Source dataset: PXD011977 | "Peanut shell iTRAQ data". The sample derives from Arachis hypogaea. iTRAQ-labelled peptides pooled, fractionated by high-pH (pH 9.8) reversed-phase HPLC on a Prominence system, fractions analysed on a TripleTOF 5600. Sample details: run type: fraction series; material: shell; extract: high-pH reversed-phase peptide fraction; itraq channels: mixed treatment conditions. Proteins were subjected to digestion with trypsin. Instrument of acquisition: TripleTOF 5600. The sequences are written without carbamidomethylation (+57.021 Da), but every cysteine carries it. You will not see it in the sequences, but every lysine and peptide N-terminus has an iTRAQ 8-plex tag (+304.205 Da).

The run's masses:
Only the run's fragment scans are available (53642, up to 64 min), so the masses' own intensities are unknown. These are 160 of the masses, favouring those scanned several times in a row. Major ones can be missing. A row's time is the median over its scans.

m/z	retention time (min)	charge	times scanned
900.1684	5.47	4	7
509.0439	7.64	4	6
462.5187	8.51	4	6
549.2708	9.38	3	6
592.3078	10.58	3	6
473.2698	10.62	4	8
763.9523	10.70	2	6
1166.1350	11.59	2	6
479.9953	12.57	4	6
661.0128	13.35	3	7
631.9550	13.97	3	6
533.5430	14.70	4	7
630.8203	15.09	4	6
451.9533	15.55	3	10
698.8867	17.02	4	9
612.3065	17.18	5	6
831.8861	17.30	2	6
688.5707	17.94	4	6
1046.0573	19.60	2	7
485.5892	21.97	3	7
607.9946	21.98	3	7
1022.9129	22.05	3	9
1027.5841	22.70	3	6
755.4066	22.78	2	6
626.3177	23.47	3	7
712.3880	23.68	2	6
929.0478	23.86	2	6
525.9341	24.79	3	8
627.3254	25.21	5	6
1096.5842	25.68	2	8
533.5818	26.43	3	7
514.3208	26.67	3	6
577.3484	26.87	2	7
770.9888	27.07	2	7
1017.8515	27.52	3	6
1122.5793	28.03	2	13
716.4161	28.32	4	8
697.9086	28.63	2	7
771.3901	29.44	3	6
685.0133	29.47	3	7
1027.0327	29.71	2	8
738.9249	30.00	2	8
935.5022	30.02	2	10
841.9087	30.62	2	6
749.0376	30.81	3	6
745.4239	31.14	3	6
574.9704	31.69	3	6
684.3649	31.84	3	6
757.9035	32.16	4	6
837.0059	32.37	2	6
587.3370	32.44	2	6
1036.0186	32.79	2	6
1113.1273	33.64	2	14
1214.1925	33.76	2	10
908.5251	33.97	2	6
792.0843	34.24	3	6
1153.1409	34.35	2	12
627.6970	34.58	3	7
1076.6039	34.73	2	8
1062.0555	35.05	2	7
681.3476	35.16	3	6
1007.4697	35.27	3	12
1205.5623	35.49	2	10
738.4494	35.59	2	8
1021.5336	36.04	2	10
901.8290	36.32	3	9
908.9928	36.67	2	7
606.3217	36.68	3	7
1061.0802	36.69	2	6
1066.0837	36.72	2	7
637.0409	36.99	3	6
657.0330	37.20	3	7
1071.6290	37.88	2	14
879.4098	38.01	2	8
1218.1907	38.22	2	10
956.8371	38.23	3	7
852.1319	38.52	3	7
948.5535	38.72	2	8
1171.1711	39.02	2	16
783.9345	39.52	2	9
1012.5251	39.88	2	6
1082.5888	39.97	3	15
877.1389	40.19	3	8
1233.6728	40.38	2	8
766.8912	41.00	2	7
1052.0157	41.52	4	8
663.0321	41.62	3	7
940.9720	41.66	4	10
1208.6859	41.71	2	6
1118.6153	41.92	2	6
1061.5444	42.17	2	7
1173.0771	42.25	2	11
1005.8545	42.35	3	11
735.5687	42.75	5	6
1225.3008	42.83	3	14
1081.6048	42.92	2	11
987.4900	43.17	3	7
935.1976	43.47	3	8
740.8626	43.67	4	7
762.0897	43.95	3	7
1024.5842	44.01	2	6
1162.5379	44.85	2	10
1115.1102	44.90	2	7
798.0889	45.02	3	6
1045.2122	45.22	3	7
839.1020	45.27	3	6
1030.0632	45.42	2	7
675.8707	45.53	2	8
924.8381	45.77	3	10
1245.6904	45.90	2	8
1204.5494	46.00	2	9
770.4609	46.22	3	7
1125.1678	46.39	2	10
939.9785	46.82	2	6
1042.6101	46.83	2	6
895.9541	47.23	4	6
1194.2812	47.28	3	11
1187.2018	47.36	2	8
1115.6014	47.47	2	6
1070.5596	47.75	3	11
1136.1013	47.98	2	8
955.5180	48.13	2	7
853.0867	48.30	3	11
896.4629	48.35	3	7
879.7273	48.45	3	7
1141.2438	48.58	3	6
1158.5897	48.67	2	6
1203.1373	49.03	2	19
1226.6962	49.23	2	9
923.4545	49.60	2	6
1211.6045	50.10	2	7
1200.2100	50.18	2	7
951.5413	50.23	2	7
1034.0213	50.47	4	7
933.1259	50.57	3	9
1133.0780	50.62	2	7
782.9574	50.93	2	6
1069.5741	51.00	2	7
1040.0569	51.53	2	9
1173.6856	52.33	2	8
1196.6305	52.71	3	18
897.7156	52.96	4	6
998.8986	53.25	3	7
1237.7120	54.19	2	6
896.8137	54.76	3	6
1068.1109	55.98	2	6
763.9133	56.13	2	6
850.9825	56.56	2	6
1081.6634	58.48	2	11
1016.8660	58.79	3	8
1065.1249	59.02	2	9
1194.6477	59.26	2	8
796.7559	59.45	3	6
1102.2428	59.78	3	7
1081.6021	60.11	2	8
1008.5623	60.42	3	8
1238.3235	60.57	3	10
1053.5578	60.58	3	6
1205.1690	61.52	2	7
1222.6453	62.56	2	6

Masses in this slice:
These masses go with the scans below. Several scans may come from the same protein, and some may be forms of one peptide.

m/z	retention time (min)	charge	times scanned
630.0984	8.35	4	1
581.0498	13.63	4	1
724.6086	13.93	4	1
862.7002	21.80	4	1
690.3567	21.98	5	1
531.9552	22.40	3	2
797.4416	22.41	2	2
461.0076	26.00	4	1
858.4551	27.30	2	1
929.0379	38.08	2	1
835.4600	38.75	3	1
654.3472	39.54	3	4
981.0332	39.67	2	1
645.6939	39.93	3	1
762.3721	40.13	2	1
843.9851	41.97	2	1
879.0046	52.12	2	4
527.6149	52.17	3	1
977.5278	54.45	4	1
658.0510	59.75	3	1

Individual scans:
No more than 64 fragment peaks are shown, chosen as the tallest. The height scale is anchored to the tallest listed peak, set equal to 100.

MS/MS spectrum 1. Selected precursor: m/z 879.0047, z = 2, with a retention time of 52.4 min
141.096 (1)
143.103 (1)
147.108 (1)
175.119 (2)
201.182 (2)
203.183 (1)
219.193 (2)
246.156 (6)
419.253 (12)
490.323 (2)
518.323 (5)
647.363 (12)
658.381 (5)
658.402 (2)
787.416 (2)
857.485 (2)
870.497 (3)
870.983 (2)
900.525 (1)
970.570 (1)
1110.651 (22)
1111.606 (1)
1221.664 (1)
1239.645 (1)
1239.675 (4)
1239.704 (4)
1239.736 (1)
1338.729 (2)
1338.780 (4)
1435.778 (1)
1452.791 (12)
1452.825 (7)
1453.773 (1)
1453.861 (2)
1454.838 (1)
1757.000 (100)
Sequences that fit: {"NVEPLLEGLLEAR": "99%"}
Fragment assignments:
175.119,y1
246.156,y2
658.381,y6
787.416,y7
900.525,y8
1110.651,y10
1239.704,y11
1338.780,y12
419.253,b1
518.323,b2
647.363,b3
970.570,b6
1221.664,y11-H2O
490.323,a2
870.497,p-NH3++
1757.000,p

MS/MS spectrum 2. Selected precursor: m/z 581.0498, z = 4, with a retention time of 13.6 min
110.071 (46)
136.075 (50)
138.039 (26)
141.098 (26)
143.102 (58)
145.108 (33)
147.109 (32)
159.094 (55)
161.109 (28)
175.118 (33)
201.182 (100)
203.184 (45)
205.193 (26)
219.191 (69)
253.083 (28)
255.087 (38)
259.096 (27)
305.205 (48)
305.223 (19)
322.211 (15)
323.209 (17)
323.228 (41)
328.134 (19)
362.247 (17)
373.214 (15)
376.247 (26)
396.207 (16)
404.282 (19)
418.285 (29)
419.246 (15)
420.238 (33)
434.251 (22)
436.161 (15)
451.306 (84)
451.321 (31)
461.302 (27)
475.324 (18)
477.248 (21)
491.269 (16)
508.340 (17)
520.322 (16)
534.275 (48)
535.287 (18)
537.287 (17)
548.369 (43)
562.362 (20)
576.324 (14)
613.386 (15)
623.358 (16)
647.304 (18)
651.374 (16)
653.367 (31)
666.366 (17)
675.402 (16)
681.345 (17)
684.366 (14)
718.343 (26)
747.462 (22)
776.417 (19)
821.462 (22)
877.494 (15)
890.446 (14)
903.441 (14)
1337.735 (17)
Sequences that fit: not identified

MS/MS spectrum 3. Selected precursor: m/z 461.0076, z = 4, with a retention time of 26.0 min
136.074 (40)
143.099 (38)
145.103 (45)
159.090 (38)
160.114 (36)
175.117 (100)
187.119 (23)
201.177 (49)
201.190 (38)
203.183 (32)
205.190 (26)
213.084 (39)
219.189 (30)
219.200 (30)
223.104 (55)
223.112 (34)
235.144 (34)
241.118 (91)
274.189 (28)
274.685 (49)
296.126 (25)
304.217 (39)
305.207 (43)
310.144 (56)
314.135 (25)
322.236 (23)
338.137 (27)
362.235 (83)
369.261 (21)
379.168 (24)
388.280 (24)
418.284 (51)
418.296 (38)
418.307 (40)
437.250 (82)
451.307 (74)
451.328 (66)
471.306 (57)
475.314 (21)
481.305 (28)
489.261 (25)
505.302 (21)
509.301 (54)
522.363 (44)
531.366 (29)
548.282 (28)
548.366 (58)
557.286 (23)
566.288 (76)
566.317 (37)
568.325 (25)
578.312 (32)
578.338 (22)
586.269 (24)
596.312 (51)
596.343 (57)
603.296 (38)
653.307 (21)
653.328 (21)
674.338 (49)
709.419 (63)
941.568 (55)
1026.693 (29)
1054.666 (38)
Sequences that fit: {"GFSLPDTTGLPK": "90%"}
Fragment assignments:
548.366,y2
274.685,y2++
362.235,b1
509.301,b2
596.343,b3
709.419,b4
481.305,a2

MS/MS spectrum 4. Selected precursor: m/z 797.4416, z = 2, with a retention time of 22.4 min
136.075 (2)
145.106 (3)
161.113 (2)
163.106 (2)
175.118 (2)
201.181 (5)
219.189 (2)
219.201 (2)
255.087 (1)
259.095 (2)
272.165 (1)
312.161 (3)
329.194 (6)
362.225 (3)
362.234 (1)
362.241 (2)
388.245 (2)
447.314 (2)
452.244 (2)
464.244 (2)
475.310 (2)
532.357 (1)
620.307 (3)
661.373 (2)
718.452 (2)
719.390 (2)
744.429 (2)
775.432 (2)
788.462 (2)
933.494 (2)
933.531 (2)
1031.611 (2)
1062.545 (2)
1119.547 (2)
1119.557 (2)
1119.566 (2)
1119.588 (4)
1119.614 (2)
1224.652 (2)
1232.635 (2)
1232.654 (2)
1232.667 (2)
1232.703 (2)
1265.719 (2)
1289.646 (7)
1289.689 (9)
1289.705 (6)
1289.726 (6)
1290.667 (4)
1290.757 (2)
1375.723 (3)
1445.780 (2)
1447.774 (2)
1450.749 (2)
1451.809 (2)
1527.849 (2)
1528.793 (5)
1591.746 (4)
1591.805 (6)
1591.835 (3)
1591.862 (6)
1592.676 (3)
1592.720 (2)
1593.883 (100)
Sequences that fit: {"GLGETLVGAYPGR": "90%"}
Fragment assignments:
175.118,y1
329.194,y3
620.307,y6
719.390,y7
933.531,y9
1062.545,y10
1119.588,y11
1232.667,y12
362.234,b1
475.310,b2
661.373,b4
1031.611,b8
1265.719,b10
312.161,y3-NH3
744.429,b5-H2O
1593.883,p
136.075,immonium Y

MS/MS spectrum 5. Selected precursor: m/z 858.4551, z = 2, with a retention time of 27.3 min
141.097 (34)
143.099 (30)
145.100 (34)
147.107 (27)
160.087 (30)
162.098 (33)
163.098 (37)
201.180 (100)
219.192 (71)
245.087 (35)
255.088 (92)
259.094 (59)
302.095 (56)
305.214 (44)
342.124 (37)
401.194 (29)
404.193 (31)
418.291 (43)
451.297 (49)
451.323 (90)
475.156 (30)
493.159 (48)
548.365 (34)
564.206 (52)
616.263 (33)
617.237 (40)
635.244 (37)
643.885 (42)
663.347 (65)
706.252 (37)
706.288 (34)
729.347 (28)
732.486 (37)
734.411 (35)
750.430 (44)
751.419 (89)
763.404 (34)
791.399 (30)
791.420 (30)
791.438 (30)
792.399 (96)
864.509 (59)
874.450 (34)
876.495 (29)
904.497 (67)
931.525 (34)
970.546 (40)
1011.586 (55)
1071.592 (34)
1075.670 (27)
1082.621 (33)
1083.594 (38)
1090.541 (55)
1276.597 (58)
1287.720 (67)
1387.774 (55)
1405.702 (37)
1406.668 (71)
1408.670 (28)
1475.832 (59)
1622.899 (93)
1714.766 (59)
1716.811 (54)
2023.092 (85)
Sequences that fit: unassigned

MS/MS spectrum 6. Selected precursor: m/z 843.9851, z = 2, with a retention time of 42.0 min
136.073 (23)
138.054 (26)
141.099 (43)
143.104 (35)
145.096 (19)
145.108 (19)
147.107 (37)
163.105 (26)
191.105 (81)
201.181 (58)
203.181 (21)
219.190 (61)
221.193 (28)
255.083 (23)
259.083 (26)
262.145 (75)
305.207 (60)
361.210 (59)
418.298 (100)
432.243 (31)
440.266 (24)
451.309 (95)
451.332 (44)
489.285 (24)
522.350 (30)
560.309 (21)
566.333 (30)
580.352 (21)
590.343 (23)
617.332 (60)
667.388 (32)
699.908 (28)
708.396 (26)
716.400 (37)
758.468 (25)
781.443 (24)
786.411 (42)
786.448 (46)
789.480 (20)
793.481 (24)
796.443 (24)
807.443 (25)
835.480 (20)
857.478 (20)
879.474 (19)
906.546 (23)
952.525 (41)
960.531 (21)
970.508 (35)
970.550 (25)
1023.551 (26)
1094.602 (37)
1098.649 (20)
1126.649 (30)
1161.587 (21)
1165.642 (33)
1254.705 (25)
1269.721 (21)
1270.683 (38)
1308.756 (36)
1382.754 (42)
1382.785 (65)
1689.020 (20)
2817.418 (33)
Sequences that fit: {"LSEFLEAAAK": "99%"}
Fragment assignments:
451.309,y1
522.350,y2
793.481,y5
906.546,y6
1269.721,y9
418.298,b1
781.443,b4
1023.551,b6
1094.602,b7
1165.642,b8
835.480,p-NH3++

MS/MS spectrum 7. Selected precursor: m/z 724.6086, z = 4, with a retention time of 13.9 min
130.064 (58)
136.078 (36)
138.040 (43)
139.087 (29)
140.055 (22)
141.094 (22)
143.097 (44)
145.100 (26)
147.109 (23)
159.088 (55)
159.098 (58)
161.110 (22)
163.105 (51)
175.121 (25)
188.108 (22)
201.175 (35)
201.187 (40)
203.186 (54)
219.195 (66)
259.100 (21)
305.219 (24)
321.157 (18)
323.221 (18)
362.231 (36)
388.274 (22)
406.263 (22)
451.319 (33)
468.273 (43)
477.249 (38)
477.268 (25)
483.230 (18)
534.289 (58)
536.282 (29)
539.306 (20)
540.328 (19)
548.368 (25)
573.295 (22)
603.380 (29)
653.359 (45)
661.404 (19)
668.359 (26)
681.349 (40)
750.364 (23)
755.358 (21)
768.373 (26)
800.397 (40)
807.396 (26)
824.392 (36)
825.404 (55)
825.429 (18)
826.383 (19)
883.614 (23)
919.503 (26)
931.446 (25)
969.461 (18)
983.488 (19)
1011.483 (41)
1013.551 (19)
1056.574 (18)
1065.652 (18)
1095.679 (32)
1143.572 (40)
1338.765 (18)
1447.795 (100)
Sequences that fit: {"GDGFSGWSDSDAADQPDKK": "99%"}
Fragment assignments:
451.319,y1
883.614,y2
1095.679,y4
1338.765,y6
362.231,b1
477.268,b2
534.289,b3
681.349,b4
768.373,b5
825.404,b6
1011.483,b7
603.380,y5-H2O++
750.364,b5-H2O
807.396,b6-H2O
653.359,a4
983.488,a7

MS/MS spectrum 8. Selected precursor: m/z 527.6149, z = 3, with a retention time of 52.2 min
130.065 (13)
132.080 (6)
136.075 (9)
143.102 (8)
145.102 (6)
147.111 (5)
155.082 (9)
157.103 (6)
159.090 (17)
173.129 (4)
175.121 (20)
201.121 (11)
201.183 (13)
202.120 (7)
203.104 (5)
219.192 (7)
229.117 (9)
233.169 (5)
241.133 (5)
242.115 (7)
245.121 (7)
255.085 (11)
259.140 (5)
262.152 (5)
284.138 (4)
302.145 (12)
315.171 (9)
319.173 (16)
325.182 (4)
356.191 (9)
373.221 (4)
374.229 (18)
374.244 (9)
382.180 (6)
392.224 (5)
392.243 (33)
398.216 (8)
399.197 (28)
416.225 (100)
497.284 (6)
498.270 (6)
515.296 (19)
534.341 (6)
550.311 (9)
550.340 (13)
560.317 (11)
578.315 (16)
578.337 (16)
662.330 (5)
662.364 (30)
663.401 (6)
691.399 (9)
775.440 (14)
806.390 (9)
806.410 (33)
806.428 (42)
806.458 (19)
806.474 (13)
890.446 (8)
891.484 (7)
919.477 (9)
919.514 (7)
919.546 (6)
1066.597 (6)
Sequences that fit: {"SWLDLFVPGSR": "90%", "SWLDIFVPGSR": "10%"}
Fragment assignments (top candidate):
175.121,y1
262.152,y2
319.173,y3
416.225,y4
515.296,y5
662.364,y6
775.440,y7
392.243,b1
578.315,b2
691.399,b3
806.428,b4
919.514,b5
1066.597,b6
245.121,y2-NH3
302.145,y3-NH3
398.216,y4-H2O
399.197,y4-NH3
497.284,y5-H2O
498.270,y5-NH3
560.317,b2-H2O
663.401,a3
155.082,int(PG)
229.117,int(LD)
242.115,int(PGS)
159.090,immonium W

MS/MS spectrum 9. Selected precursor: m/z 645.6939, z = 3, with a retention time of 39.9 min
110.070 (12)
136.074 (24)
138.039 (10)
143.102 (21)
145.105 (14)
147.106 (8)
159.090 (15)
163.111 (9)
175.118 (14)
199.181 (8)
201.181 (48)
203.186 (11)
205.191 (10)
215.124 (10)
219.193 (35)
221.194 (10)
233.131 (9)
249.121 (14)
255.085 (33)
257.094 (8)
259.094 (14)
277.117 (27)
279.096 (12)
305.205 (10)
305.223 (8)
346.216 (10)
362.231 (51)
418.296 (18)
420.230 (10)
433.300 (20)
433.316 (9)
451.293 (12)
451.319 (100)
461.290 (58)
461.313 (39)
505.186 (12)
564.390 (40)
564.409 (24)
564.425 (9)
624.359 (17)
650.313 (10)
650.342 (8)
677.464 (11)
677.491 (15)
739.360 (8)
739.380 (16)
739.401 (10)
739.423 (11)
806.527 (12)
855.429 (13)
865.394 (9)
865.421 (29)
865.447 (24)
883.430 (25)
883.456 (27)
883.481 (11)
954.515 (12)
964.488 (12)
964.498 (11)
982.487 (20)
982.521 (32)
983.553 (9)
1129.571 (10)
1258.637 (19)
Sequences that fit: {"GVYDGSVFEILK": "99%"}
Fragment assignments:
451.319,y1
564.409,y2
677.491,y3
806.527,y4
362.231,b1
461.313,b2
624.359,b3
739.401,b4
883.456,b6
982.521,b7
1129.571,b8
1258.637,b9
865.447,b6-H2O
964.498,b7-H2O
433.300,a2
136.074,immonium Y

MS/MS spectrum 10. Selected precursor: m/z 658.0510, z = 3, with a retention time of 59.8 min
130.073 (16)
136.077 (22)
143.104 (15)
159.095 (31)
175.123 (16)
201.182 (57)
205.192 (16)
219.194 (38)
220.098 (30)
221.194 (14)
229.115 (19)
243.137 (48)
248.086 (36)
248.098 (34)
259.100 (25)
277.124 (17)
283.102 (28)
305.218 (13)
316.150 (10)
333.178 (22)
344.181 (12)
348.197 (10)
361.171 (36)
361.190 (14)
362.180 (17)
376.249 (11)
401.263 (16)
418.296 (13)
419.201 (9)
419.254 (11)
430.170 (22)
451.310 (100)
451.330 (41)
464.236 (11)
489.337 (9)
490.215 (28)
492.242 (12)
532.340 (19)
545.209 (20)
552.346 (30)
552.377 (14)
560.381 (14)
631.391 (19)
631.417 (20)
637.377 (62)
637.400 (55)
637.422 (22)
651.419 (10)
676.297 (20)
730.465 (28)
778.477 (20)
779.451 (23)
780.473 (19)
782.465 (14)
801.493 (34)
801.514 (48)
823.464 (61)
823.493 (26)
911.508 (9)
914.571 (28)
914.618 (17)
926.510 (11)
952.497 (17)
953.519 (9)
Sequences that fit: {"ALAAVALFEMVTK": "99%"}
Fragment assignments:
451.310,y1
552.377,y2
782.465,y4
911.508,y5
376.249,b1
489.337,b2
560.381,b3
631.417,b4
730.465,b5
801.514,b6

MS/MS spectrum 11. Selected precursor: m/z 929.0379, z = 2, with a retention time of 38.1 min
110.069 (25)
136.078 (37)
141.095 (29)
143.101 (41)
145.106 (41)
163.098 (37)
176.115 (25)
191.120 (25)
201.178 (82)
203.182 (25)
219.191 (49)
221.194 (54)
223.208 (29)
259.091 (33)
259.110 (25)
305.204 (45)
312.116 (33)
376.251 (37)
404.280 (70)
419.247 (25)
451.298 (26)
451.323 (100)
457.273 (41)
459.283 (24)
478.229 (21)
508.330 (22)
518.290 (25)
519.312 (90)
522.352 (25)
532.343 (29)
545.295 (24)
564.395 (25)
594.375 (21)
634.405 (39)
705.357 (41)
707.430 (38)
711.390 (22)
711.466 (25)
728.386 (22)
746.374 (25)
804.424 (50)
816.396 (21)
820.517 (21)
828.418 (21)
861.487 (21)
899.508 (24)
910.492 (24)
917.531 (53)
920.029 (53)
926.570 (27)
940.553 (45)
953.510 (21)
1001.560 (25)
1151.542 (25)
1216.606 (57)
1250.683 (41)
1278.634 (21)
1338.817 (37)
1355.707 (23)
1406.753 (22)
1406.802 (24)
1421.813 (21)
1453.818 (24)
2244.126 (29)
Sequences that fit: {"VN[+0.9840]GEVITQFLK": "99%"}
Fragment assignments:
451.323,y1
564.395,y2
711.466,y3
1338.817,y9
1453.818,y10
404.280,b1
519.312,b2
804.424,b5
917.531,b6
1406.802,b10
899.508,b6-H2O
1001.560,b7-NH3
920.029,p-H2O++

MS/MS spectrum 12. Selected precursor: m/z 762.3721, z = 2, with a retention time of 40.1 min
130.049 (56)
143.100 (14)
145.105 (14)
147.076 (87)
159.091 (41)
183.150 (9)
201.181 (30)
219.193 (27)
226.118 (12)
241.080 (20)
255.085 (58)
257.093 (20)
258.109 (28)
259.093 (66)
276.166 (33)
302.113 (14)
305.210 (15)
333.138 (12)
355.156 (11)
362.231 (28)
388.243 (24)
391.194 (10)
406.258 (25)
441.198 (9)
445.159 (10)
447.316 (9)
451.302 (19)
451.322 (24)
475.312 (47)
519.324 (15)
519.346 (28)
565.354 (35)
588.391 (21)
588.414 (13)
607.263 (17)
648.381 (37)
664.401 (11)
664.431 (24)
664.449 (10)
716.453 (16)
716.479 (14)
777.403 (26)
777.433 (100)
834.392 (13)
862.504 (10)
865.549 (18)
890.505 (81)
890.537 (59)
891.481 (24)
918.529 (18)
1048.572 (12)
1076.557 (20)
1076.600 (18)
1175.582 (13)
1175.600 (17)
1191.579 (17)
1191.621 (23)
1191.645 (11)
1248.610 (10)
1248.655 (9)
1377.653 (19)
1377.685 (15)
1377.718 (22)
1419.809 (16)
Sequences that fit: {"TIEELWDGEQ": "99%"}
Fragment assignments:
147.076,y1
333.138,y3
406.258,b1
519.346,b2
648.381,b3
777.433,b4
890.505,b5
1076.600,b6
1191.621,b7
1248.655,b8
1377.685,b9
130.049,y1-NH3
258.109,y2-H2O
259.093,y2-NH3
159.091,immonium W

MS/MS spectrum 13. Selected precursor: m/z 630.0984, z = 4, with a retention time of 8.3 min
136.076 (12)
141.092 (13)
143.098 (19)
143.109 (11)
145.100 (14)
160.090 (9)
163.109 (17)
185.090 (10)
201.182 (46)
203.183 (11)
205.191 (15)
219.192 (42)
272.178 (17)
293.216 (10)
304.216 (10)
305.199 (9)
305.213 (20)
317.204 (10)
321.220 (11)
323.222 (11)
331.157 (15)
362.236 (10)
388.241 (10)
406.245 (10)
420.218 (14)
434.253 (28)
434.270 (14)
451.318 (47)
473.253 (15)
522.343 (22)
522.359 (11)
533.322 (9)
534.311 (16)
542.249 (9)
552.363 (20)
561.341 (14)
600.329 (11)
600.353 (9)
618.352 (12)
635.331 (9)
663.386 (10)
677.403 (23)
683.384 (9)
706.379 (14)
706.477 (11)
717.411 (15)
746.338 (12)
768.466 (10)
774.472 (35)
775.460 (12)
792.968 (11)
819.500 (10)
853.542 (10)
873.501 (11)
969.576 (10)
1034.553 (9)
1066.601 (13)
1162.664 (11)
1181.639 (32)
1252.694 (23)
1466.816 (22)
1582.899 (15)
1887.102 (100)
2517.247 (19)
Sequences that fit: {"EPSVSETKPSVSETK": "99%"}
Fragment assignments:
451.318,y1
552.363,y2
792.968,y9++
434.253,b1
618.352,b3
717.411,b4
1466.816,b8
663.386,y3-H2O
1034.553,y7-NH3
600.329,b3-H2O
305.213,cleaved tag

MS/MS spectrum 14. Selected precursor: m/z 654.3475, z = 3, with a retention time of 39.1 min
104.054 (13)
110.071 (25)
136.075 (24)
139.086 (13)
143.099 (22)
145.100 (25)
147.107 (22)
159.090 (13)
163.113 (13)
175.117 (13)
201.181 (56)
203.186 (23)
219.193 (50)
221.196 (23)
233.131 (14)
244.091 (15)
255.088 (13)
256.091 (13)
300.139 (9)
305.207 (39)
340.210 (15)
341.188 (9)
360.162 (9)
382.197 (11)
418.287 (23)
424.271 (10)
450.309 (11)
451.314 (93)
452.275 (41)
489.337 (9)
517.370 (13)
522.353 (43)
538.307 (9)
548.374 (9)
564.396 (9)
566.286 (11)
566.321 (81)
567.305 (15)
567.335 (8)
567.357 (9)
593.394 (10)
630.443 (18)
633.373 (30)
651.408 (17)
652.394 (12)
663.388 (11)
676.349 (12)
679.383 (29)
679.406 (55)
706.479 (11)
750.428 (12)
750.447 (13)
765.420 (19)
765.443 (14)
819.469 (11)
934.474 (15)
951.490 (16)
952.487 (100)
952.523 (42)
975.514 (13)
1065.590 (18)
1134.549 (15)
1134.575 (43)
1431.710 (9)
Sequences that fit: {"FNIASDLMDQAK": "99%"}
Fragment assignments:
451.314,y1
522.353,y2
765.443,y4
452.275,b1
566.321,b2
679.406,b3
750.447,b4
952.487,b6
1065.590,b7
819.469,b5-H2O
651.408,a3
104.054,immonium M

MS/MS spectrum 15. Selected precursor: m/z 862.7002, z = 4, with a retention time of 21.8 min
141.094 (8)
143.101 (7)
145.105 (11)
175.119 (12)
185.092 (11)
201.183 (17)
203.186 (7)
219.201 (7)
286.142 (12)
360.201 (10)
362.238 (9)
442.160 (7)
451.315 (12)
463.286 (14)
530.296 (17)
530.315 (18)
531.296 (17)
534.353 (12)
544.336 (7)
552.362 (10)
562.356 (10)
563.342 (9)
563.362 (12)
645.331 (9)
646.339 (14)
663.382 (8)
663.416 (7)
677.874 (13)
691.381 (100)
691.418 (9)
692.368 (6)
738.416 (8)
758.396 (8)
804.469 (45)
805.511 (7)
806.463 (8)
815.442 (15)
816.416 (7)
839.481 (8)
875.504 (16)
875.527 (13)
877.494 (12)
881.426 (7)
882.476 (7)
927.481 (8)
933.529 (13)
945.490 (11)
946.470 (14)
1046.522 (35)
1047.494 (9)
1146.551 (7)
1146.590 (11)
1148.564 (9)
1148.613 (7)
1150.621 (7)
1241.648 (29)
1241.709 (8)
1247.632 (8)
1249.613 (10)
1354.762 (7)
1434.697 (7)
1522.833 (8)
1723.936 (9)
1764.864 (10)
Sequences that fit: {"KMEEDLPADGSVADVSLNETGETK": "90%"}
Fragment assignments:
451.315,y1
552.362,y2
738.416,y4
839.481,y5
691.381,y10++
1241.648,b5
1354.762,b6
677.874,b6++
1522.833,b8
534.353,y2-H2O
663.382,y3-H2O
1764.864,b11-NH3
882.476,b11-H2O++

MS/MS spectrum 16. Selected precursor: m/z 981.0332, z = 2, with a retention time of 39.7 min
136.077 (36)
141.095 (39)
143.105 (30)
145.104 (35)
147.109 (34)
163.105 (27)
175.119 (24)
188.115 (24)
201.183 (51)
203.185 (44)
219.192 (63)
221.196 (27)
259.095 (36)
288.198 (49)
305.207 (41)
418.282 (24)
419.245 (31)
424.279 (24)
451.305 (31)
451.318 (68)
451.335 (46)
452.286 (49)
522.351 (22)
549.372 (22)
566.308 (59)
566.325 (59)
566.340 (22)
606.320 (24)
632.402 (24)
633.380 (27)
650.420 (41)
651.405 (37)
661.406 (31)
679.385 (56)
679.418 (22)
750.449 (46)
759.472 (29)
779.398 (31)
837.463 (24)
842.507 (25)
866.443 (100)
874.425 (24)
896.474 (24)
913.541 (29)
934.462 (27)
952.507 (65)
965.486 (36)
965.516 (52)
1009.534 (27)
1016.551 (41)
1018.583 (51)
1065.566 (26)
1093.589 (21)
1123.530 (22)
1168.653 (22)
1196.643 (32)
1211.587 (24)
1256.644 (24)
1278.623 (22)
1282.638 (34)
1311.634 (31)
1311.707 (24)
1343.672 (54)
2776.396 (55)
Same neutral mass as scan 14, in a different charge state. Shared peaks include scan 14's b1, b2, b3, b4, b6, y1 and y2.
Sequences that fit: {"FNIASDLMDQAK": "99%"}
Fragment assignments:
451.318,y1
522.351,y2
650.420,y3
896.474,y5
606.320,y8++
1282.638,y9
452.286,b1
566.325,b2
679.418,b3
750.449,b4
837.463,b5
952.507,b6
1196.643,b8
1311.634,b9
632.402,y3-H2O
633.380,y3-NH3
661.406,b3-H2O
424.279,a1
651.405,a3

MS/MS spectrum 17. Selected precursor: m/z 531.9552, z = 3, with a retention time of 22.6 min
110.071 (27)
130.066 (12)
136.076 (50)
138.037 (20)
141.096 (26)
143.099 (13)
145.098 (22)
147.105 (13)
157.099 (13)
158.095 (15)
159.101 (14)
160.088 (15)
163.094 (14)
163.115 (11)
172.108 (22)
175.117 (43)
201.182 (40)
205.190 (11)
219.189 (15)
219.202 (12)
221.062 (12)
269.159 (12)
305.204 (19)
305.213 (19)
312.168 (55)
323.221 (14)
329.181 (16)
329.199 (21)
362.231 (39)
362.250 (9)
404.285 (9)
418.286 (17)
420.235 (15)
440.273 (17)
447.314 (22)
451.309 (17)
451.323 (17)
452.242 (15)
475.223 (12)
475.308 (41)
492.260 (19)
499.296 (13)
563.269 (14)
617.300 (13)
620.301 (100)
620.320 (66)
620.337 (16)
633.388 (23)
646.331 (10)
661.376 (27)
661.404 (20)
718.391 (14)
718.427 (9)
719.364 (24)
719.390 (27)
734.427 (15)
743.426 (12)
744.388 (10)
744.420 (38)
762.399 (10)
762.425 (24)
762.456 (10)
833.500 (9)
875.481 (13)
Same neutral mass as scan 4, in a different charge state and at about the same time. Recurring here: that scan's b1, b4, y1, y3, y6 and y7.
Sequences that fit: {"GLGETLVGAYPGR": "99%"}
Fragment assignments:
175.117,y1
329.199,y3
492.260,y4
620.320,y6
719.390,y7
362.231,b1
661.376,b4
762.425,b5
158.095,y1-NH3
312.168,y3-NH3
475.223,y4-NH3
744.420,b5-H2O
633.388,a4
136.076,immonium Y
305.213,cleaved tag

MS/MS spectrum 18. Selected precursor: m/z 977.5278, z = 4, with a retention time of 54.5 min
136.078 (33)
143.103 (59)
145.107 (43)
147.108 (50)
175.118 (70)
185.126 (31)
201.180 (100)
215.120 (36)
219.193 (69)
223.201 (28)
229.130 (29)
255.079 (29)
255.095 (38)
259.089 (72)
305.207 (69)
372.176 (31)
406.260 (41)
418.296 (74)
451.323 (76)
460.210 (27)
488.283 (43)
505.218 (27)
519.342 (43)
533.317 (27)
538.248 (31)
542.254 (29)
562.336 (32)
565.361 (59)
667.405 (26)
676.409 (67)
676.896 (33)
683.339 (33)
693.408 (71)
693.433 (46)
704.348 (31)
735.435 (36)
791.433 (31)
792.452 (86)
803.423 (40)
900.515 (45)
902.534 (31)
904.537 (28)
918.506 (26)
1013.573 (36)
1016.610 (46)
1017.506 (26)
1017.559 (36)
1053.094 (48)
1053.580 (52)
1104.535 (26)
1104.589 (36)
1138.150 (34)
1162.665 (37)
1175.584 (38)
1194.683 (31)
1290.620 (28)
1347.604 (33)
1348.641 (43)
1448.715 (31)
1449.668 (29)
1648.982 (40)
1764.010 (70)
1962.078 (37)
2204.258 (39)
Sequences that fit: {"LFQPEKPVTN[+0.9840]AQAAVALATGDASDVVSEELAR": "90%", "LFQPEKPVTNAQ[+0.9840]AAVALATGDASDVVSEELAR": "5%"}
Fragment assignments (top candidate):
175.118,y1
488.283,y4
704.348,y6
803.423,y7
1017.506,y9
1104.535,y10
1175.584,y11
1290.620,y12
418.296,b1
565.361,b2
693.433,b3
676.409,b6++
1648.982,b9
1764.010,b10
1017.559,b13++
1053.094,b14++
2204.258,b15
1138.150,b16++
1194.683,b17++
229.130,y2-NH3
667.405,b6-H2O++
372.176,int(EEL)

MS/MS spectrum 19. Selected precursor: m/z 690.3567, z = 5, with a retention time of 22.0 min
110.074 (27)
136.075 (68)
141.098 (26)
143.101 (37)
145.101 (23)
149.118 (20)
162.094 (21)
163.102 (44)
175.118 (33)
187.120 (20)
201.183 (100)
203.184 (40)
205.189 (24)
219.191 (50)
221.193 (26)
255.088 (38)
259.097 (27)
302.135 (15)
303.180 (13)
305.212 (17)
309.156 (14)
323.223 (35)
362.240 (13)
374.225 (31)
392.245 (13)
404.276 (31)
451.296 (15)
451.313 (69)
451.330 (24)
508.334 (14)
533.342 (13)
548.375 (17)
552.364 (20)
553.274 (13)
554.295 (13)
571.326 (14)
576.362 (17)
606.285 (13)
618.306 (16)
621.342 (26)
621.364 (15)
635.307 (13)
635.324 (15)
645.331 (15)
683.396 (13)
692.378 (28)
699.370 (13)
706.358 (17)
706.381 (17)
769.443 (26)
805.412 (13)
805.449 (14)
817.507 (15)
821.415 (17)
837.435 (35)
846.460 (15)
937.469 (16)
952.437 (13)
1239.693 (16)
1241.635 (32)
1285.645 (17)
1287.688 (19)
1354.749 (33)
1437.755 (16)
Same neutral mass as scan 15, at another charge and at about the same time. The peaks in common include that scan's b6, y1 and y2.
Sequences that fit: {"KMEEDLPADGSVADVSLNETGETK": "60%", "none of these": "40%"}
Fragment assignments:
451.313,y1
552.364,y2
621.342,b5++
1354.749,b6
305.212,cleaved tag

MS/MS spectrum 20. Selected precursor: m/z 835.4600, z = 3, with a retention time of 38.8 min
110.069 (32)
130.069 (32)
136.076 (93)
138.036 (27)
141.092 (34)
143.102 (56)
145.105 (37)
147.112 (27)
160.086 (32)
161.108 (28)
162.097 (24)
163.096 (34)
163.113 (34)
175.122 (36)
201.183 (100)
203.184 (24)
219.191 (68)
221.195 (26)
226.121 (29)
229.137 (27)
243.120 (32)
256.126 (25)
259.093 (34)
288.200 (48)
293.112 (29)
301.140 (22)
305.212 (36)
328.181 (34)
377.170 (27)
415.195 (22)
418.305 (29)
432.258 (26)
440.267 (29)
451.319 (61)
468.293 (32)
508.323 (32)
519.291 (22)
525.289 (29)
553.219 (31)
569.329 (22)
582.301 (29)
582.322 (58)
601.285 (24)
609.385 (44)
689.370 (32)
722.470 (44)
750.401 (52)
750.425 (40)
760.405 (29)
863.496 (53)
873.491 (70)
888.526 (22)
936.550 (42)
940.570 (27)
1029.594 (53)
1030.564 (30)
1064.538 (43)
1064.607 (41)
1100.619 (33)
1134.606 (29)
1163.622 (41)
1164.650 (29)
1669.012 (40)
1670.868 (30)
Sequences that fit: {"YGPQISNVYELDVITGK": "99%"}
Fragment assignments:
451.319,y1
609.385,y3
722.470,y4
936.550,y6
525.289,b2
750.401,b4
863.496,b5
1163.622,b8
136.076,immonium Y
305.212,cleaved tag

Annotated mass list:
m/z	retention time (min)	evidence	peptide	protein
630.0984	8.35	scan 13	EPSVSETKPSVSETK	Uncharacterized protein (A0A444ZVR5)
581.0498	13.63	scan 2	no label	-
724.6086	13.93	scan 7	GDGFSGWSDSDAADQPDKK	SLH domain-containing protein (A0A444YXI4)
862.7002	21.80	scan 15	KMEEDLPADGSVADVSLNETGETK	Pro-apoptotic serine protease NMA111 (A0A445DQH7)
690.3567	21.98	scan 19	KMEEDLPADGSVADVSLNETGETK (uncertain)	Pro-apoptotic serine protease NMA111 (A0A445DQH7), if the peptide is right
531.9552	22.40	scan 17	GLGETLVGAYPGR	Uncharacterized protein (A0A444ZVR5)
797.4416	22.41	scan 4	GLGETLVGAYPGR	Uncharacterized protein (A0A444ZVR5)
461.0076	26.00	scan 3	GFSLPDTTGLPK	Dynamin-related protein 3A (A0A444WZ08)
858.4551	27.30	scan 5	no label	-
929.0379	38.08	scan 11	VN[+0.9840]GEVITQFLK	Pro-apoptotic serine protease NMA111 (A0A445DQH7)
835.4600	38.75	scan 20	YGPQISNVYELDVITGK	cytokinin dehydrogenase (A0A445ENX5)
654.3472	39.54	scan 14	FNIASDLMDQAK	Uncharacterized protein (A0A444ZVR5)
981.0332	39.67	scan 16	FNIASDLMDQAK	Uncharacterized protein (A0A444ZVR5)
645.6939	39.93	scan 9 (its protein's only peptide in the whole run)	GVYDGSVFEILK	Peroxygenase 5 (A0A444XZB8) (rests on one peptide)
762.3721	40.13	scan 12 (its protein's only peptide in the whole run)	TIEELWDGEQ	NADP-dependent oxidoreductase domain-containing protein (A0A445AJH5) (rests on one peptide)
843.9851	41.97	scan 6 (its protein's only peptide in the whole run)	LSEFLEAAAK	Importin N-terminal domain-containing protein (A0A444XUK2) (rests on one peptide)
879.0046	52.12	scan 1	NVEPLLEGLLEAR	Uncharacterized protein (A0A444ZVR5)
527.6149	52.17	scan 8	SWLDLFVPGSR	cytokinin dehydrogenase (A0A445ENX5)
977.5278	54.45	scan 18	LFQPEKPVTN[+0.9840]AQAAVALATGDASDVVSEELAR (site uncertain)	SLH domain-containing protein (A0A444YXI4)
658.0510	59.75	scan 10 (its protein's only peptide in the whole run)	ALAAVALFEMVTK	Nudix hydrolase domain-containing protein (A0A445ASU9) (rests on one peptide)

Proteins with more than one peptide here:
- Scans 1, 4, 13, 14, 16 and 17: 4 peptides of Uncharacterized protein (Ahy_B03g062802, A0A444ZVR5). These scans cover residues 286-300, 594-605, 840-852 and 1346-1358 of its 1479 residues.
- Scans 7 and 18: 2 peptides of SLH domain-containing protein (Ahy_B05g073956, A0A444YXI4). These scans cover residues 68-86 and 613-644 of its 950 residues.
- Scans 8 and 20: 2 peptides of cytokinin dehydrogenase (Ahy_A01g001621, A0A445ENX5). These scans cover residues 200-216 and 394-404 of its 532 residues.
- Scans 11 and 15: 2 peptides of Pro-apoptotic serine protease NMA111 (Ahy_A03g011350, A0A445DQH7). These scans cover residues 334-344 and 574-597 of its 1113 residues. Scan 19 may belong here too.